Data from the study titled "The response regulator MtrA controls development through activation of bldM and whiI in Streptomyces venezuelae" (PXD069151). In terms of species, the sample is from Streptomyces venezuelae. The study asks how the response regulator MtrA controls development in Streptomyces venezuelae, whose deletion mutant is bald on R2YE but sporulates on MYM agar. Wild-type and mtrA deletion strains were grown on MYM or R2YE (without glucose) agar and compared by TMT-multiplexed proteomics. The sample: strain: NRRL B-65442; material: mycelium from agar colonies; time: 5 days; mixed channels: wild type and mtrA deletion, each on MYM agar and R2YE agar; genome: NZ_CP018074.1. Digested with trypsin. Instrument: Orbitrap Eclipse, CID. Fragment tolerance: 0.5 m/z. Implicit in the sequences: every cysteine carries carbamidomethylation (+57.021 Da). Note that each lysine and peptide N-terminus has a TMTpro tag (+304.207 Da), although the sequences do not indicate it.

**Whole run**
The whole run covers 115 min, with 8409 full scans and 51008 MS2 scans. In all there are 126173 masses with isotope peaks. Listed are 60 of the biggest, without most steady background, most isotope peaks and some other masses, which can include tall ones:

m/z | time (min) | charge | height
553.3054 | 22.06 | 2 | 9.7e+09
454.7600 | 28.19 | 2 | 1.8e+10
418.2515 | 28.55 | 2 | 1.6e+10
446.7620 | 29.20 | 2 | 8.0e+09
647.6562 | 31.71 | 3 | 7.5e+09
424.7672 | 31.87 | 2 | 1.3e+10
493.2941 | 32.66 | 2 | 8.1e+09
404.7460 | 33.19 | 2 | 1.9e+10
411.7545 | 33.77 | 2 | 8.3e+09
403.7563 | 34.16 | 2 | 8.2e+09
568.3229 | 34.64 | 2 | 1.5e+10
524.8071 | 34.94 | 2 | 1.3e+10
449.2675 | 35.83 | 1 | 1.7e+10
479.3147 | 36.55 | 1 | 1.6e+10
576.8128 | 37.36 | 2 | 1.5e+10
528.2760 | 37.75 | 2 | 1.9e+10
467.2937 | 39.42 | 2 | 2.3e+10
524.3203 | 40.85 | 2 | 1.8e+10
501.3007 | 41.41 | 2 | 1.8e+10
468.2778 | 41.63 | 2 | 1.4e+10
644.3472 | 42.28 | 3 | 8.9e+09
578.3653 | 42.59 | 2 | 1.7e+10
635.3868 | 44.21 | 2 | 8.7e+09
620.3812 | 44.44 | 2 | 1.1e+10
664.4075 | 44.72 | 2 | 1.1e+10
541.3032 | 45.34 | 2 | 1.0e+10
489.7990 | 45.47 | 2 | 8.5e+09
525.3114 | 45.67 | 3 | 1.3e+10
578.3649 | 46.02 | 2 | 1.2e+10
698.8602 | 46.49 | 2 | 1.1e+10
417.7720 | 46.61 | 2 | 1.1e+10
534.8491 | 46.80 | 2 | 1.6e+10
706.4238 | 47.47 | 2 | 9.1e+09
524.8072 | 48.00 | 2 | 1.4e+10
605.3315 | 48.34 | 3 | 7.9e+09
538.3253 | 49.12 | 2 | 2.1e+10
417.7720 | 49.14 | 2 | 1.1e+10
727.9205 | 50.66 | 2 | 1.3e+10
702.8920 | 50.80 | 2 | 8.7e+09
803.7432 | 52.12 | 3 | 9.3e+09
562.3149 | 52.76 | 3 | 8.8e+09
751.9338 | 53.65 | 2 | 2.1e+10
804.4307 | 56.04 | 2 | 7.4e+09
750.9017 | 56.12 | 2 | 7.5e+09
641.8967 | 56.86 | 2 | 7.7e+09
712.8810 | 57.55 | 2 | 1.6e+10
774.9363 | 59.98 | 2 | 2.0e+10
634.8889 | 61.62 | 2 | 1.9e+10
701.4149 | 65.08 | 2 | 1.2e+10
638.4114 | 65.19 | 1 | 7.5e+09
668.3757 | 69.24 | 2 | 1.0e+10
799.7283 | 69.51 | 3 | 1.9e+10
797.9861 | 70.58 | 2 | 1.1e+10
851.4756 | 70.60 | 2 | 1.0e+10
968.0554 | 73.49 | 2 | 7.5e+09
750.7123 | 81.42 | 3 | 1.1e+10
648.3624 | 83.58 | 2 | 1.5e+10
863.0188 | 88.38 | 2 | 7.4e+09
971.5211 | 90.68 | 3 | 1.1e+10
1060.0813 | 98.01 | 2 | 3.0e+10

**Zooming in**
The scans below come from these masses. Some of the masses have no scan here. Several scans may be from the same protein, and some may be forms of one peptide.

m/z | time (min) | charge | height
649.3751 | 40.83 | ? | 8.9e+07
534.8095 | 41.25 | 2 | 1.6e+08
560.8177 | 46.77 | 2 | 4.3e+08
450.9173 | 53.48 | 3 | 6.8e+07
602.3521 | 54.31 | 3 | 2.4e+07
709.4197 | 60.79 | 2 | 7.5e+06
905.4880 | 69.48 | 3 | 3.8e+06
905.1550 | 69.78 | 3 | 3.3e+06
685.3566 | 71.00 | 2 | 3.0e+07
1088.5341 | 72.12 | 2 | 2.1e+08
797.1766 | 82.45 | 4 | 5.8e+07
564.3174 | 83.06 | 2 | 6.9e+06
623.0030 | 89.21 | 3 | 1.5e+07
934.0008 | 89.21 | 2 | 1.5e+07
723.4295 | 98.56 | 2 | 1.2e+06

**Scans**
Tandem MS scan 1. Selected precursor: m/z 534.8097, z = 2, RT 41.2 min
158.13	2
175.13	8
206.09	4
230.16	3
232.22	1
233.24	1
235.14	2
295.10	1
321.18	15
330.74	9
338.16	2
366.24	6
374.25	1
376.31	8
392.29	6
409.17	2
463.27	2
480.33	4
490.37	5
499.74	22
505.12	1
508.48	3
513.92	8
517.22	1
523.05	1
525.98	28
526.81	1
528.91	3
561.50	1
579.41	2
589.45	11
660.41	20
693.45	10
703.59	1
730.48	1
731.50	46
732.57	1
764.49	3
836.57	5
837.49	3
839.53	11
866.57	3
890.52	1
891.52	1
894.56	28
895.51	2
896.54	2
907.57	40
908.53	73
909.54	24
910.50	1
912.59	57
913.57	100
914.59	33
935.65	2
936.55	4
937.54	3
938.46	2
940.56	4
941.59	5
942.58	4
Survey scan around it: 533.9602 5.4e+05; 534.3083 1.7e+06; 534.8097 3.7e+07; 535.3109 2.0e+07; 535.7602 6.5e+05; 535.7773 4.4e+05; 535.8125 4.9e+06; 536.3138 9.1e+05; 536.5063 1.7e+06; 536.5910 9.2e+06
Fragment assignments: 175.13 y1, 321.18 y2-NH3, 376.31 b1, 392.29 y3-NH3, 409.17 y3, 463.27 y4-NH3, 480.33 y4, 490.37 b2, 525.98 prec-H2O++, 579.41 y5, 589.45 b3, 660.41 b4, 693.45 y6, 731.50 b5, 732.57 b5 isotope, 866.57 a6, 894.56 b6, 895.51 b6 isotope
Top hit: ANVAAYR
ID confidence: 90%
Protein: Zf-CGNR multi-domain protein (DEJ47_26015, A0A5P2BG59)

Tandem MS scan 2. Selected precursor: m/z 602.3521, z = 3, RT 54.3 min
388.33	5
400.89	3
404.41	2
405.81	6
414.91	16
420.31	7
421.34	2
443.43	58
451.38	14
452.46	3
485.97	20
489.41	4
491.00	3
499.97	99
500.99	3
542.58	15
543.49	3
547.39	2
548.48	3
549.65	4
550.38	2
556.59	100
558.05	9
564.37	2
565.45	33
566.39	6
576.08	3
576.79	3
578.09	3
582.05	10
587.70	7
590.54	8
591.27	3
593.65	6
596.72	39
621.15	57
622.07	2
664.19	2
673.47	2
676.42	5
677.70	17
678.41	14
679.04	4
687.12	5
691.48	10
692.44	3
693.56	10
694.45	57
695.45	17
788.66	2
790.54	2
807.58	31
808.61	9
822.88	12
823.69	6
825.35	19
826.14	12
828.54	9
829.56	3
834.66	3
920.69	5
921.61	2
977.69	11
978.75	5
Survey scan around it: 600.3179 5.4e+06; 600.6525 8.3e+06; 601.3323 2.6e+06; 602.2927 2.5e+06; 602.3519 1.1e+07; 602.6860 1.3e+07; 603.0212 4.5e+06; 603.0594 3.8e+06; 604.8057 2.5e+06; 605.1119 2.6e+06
Fragment assignments: 414.91 b5++, 420.31 b1, 421.34 b1 isotope, 443.43 b6++, 451.38 y1, 452.46 y1 isotope, 489.41 y6++, 499.97 b7++, 556.59 b8++, 558.05 y7++, 565.45 y2, 566.39 y2 isotope, 590.54 b3, 596.72 prec-H2O+++, 621.15 b9++, 673.47 b4-H2O, 691.48 b4, 692.44 b4 isotope, 693.56 y10++, 694.45 y3, 695.45 y3 isotope, 790.54 y4-NH3, 807.58 y4, 808.61 y4 isotope, 828.54 b5, 829.56 b5 isotope, 920.69 y5, 921.61 y5 isotope, 977.69 y6, 978.75 y6 isotope
Top hit: DVATHGLIENK
ID confidence: 99%
Protein: Phosphoserine aminotransferase (serC, A0A5P2AQN7)

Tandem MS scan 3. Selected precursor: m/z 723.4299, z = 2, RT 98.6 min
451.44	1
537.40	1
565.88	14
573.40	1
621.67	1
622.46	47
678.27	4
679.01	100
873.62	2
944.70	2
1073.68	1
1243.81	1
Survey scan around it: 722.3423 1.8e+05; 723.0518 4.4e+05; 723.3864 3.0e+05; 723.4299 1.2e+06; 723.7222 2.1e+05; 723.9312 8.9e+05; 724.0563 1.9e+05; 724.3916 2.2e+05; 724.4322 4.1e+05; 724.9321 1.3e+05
Fragment assignments: 565.88 b9++, 573.40 y6, 873.62 b6, 944.70 b7, 1073.68 b8, 1243.81 b10
Top hit: VIADAVAEGLIA
ID confidence: 90%
Protein: Small ribosomal subunit protein uS2 (rpsB, A0A5P2CQV0)

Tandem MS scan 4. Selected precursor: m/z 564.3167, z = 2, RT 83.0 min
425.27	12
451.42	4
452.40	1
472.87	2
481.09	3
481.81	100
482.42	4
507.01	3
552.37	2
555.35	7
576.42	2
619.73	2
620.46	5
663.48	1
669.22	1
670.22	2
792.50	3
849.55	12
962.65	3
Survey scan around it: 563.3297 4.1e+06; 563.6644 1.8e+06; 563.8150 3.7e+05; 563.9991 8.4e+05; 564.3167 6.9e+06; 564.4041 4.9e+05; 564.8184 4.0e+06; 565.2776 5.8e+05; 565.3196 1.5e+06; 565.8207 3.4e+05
Fragment assignments: 552.37 y5, 555.35 prec-H2O++, 576.42 b3, 663.48 b4, 792.50 b5, 849.55 b6, 962.65 b7
Top hit: SLASEGLF
ID confidence: 90%
Protein: Exodeoxyribonuclease 7 large subunit (xseA, A0A5P2DUS0)

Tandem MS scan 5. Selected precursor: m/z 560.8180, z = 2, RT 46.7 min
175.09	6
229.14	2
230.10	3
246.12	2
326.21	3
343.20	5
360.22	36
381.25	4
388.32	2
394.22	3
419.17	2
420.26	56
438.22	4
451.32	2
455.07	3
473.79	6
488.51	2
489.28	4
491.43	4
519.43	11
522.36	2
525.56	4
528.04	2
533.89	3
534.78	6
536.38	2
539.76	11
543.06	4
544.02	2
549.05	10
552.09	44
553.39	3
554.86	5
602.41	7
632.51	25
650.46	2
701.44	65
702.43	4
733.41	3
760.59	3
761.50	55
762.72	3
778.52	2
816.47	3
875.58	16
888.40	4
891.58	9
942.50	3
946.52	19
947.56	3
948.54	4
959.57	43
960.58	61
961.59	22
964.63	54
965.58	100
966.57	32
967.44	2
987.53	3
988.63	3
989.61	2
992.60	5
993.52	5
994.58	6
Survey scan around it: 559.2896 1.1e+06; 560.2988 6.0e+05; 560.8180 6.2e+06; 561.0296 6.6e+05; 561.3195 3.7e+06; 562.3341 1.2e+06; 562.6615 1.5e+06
Fragment assignments: 175.09 y1, 229.14 y2-NH3, 246.12 y2, 343.20 y3-NH3, 360.22 y3, 420.26 b1, 489.28 y4, 491.43 a2, 519.43 b2, 552.09 prec-H2O++, 602.41 y5, 632.51 b3, 701.44 y6, 702.43 y6 isotope, 761.50 b4, 875.58 b5, 946.52 b6, 947.56 b6 isotope
Top hit: DVLENAR
ID confidence: 90%
Protein: Exodeoxyribonuclease 7 large subunit (xseA, A0A5P2DUS0)

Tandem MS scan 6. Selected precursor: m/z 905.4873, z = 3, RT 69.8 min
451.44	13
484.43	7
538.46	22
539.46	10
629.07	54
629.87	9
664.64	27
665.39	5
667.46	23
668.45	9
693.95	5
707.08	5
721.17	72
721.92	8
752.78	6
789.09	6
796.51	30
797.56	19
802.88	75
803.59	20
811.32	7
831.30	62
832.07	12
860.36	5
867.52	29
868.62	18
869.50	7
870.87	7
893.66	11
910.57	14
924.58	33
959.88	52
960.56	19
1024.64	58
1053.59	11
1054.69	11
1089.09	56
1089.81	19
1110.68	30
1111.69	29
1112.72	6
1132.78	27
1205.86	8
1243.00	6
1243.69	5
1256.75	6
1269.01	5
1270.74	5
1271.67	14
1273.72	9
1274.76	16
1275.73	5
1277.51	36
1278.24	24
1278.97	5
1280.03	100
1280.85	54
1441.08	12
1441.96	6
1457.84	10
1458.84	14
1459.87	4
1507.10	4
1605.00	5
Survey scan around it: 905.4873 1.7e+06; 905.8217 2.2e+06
Fragment assignments: 451.44 y1, 484.43 b3++, 538.46 y2, 539.46 y2 isotope, 629.07 b6++, 664.64 b7++, 667.46 y3, 668.45 y3 isotope, 693.95 y9++, 721.17 b8++, 796.51 y4, 797.56 y4 isotope, 802.88 b9++, 831.30 b10++, 867.52 y5, 868.62 y5 isotope, 959.88 b12++, 1053.59 y6, 1110.68 y7, 1256.75 b6, 1273.72 y8, 1457.84 y10
Top hit: TKESSDALYGWAEESK as its M+1 isotope
ID confidence: 99%
Protein: Phosphoserine aminotransferase (serC, A0A5P2AQN7)

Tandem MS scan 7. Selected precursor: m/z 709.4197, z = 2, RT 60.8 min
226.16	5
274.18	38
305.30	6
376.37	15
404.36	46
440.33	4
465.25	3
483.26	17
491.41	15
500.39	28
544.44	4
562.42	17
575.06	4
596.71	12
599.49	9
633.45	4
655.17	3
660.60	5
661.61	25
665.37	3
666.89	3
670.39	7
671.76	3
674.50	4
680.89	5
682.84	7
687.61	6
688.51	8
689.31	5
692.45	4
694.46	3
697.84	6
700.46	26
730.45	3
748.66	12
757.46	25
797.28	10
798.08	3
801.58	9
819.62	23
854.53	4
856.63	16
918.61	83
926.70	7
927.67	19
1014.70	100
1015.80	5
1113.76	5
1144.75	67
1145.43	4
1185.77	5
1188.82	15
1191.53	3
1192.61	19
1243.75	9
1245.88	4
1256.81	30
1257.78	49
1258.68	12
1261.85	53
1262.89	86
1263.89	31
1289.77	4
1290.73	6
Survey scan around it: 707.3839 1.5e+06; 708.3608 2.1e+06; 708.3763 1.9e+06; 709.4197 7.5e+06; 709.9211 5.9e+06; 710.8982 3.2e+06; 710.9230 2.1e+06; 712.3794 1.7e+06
Fragment assignments: 274.18 y2, 376.37 a1, 404.36 b1, 483.26 y4-NH3, 491.41 b2, 500.39 y4, 544.44 b3-H2O, 562.42 b3, 599.49 y5, 633.45 a4, 661.61 b4, 670.39 y6, 700.46 prec-H2O++, 730.45 b5-H2O, 748.66 b5, 757.46 y7, 801.58 b6-H2O, 819.62 b6, 856.63 y8, 918.61 b7, 927.67 y9, 1014.70 y10, 1144.75 b9, 1243.75 b10
Top hit: VSAVSAVPEVR
ID confidence: 99%
Protein: Cytidylate kinase (cmk, A0A5P2D7V5)

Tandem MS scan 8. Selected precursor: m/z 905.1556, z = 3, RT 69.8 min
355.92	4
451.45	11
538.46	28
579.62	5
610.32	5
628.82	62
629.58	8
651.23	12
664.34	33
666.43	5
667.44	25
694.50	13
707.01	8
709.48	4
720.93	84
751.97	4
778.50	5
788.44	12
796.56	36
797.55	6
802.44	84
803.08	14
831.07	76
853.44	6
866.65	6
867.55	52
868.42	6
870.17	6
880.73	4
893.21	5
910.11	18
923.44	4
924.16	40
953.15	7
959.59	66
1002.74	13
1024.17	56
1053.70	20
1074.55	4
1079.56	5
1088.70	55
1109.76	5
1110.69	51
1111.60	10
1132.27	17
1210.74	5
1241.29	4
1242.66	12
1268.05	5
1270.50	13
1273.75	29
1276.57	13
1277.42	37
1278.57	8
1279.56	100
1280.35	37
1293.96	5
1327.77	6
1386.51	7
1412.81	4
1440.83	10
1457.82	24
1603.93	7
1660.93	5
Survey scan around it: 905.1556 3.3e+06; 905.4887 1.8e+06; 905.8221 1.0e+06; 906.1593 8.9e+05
Fragment assignments: 451.45 y1, 538.46 y2, 664.34 b7++, 667.44 y3, 720.93 b8++, 796.56 y4, 797.55 y4 isotope, 802.44 b9++, 867.55 y5, 868.42 y5 isotope, 924.16 b11++, 959.59 b12++, 1024.17 b13++, 1053.70 y6, 1079.56 b14-H2O++, 1088.70 b14++, 1110.69 y7, 1111.60 y7 isotope, 1132.27 b15++, 1273.75 y8, 1327.77 b7, 1440.83 b8 or y10-NH3, 1457.82 y10, 1603.93 b9, 1660.93 b10
Top hit: TKESSDALYGWAEESK
ID confidence: 99%
Protein: Phosphoserine aminotransferase (serC, A0A5P2AQN7)

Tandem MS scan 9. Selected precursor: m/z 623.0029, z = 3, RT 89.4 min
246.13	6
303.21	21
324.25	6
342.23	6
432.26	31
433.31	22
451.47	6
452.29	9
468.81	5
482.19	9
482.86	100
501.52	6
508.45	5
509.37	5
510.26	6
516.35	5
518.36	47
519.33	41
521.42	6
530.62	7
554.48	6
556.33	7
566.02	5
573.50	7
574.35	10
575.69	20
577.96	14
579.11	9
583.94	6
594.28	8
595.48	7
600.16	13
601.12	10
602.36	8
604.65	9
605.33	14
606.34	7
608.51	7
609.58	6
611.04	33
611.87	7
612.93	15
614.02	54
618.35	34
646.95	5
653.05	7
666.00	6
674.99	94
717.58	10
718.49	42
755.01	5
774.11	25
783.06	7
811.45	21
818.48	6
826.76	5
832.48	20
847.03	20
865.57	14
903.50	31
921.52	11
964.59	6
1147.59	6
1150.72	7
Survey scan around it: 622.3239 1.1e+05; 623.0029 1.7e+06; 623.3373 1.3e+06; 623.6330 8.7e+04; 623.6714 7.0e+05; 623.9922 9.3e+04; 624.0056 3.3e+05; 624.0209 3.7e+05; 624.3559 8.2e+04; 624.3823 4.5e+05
Fragment assignments: 246.13 y2, 303.21 y3, 432.26 y4, 452.29 y9++, 482.86 b6++, 518.36 b7++, 519.33 y5, 575.69 b8++, 618.35 y6, 666.00 b10-H2O++, 674.99 b10++, 717.58 y7, 774.11 b12-H2O++, 783.06 b12++, 811.45 b13++, 832.48 y8, 847.03 b14++, 865.57 b5, 903.50 y9, 964.59 b6, 1150.72 b8
Top hit: QVFDAVADVVSEGAR
ID confidence: 99%
Protein: a variant or close relative of Exodeoxyribonuclease 7 large subunit (xseA, A0A5P2DUS0)

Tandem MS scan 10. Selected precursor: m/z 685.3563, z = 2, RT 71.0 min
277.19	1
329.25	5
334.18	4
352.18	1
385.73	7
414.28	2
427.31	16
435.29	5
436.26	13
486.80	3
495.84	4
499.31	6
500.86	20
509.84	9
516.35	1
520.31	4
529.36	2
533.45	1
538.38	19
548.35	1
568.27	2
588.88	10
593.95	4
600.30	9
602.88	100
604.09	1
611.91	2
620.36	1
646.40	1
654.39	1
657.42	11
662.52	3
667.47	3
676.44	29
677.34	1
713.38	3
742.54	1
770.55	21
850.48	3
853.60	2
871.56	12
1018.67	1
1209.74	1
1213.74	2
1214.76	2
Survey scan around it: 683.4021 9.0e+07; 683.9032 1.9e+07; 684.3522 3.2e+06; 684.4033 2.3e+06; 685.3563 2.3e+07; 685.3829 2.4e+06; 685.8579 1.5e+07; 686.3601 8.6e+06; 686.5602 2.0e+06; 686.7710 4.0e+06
Fragment assignments: 334.18 y3-H2O, 352.18 y3, 385.73 b4++, 427.31 b5-H2O++, 436.26 b5++, 499.31 y4, 500.86 b6-H2O++, 509.84 b6++, 520.31 b2, 538.38 b7++, 600.30 y5, 602.88 b8++, 657.42 b3, 676.44 prec-H2O++, 713.38 y6, 770.55 b4, 850.48 y7, 871.56 b5
Top hit: SQHLTFGEF
ID confidence: 99%
Protein: Phosphoserine aminotransferase (serC, A0A5P2AQN7)

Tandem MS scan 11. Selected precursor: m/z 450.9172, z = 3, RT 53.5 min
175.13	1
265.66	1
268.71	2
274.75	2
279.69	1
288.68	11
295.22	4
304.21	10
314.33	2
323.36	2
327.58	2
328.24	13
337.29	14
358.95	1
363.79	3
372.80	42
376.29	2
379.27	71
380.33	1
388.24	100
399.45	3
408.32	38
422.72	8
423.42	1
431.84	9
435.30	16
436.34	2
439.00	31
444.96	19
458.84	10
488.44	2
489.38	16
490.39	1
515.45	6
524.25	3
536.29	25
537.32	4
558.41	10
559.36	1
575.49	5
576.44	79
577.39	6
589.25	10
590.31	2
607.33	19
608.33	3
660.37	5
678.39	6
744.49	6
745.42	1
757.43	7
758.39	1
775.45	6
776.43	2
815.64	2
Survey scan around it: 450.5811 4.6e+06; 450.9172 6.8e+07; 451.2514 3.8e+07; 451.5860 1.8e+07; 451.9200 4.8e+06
Fragment assignments: 295.22 y5-H2O++, 304.21 y2, 337.29 b4++, 363.79 b5-H2O++, 372.80 b5++, 379.27 y7-H2O++, 388.24 y7++, 399.45 b6-H2O++, 408.32 b6++, 422.72 y8-H2O++, 431.84 y8++, 435.30 y3, 436.34 y3 isotope, 444.96 prec-H2O+++, 458.84 b7++, 489.38 b2, 490.39 b2 isotope, 515.45 b8-H2O++, 536.29 y4, 537.32 y4 isotope, 558.41 b3-H2O, 559.36 b3-H2O isotope, 576.44 b3, 577.39 b3 isotope, 589.25 b9++ or y5-H2O, 607.33 y5, 608.33 y5 isotope, 660.37 y6-H2O, 678.39 y6, 744.49 b5, 745.42 b5 isotope, 757.43 y7-H2O, 758.39 y7-H2O isotope, 775.45 y7, 776.43 y7 isotope
Top hit: ALSPAATMER
ID confidence: 99%
Protein: a variant or close relative of Exodeoxyribonuclease 7 large subunit (xseA, A0A5P2DUS0)

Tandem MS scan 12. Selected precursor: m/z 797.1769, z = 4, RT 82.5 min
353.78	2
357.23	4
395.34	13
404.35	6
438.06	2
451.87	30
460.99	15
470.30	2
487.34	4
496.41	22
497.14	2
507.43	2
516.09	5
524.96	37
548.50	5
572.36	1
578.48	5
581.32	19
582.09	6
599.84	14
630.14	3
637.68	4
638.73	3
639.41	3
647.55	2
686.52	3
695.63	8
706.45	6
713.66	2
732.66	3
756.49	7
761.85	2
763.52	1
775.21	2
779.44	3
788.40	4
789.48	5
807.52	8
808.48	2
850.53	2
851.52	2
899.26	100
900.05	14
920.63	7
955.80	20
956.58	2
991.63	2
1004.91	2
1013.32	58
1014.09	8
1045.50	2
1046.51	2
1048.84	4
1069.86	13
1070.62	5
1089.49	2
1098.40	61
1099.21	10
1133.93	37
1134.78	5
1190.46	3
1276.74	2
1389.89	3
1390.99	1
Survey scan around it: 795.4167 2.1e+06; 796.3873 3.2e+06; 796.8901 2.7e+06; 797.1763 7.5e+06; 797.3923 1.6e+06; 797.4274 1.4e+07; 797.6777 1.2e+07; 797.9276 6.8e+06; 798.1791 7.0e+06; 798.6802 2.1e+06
Fragment assignments: 357.23 y3-NH3, 460.99 b6++, 496.41 b7++, 524.96 b8++, 578.48 b3, 581.32 b9++, 599.84 y15+++, 706.45 b4, 789.48 b5-H2O, 807.52 b5, 808.48 b5 isotope, 850.53 y14++, 899.26 y15++, 920.63 b6, 955.80 y16++, 991.63 b7, 1013.32 y17++, 1048.84 b8, 1069.86 y18++, 1098.40 y19++, 1133.93 y20++, 1190.46 y21++, 1276.74 b10, 1389.89 b11, 1390.99 b11 isotope
Top hit: TTAQTLAGLDLPPQEVLHHLDEQAQR
ID confidence: 99%
Protein: protein-serine/threonine phosphatase (DEJ46_13790, A0A5P2AQE0)

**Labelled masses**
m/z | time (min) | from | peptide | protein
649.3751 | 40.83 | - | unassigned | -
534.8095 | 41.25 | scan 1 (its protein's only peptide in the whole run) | ANVAAYR | Zf-CGNR multi-domain protein (A0A5P2BG59) (rests on one peptide)
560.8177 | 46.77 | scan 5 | DVLENAR | xseA
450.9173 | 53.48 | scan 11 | ALSPAATMER | a variant or close relative of xseA
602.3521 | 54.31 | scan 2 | DVATHGLIENK | serC
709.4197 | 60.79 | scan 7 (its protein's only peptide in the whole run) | VSAVSAVPEVR | cmk (rests on one peptide)
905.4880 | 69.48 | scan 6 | TKESSDALYGWAEESK as its M+1 isotope | serC
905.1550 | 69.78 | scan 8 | TKESSDALYGWAEESK | serC
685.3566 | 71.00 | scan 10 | SQHLTFGEF | serC
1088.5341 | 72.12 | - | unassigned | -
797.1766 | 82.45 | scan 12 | TTAQTLAGLDLPPQEVLHHLDEQAQR | protein-serine/threonine phosphatase (A0A5P2AQE0)
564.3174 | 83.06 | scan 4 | SLASEGLF | xseA
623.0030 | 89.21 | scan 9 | QVFDAVADVVSEGAR | a variant or close relative of xseA
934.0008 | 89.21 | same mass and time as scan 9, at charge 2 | QVFDAVADVVSEGAR | a variant or close relative of xseA
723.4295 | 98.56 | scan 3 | VIADAVAEGLIA | rpsB

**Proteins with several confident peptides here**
- Scans 2, 6, 8 and 10: 3 peptides of Phosphoserine aminotransferase (serC, A0A5P2AQN7). These scans cover residues 84-103 and 277-292 of its 372 residues.
- Scans 4, 5, 9 and 11: 4 peptides of Exodeoxyribonuclease 7 large subunit (xseA, A0A5P2DUS0) or of its close relatives.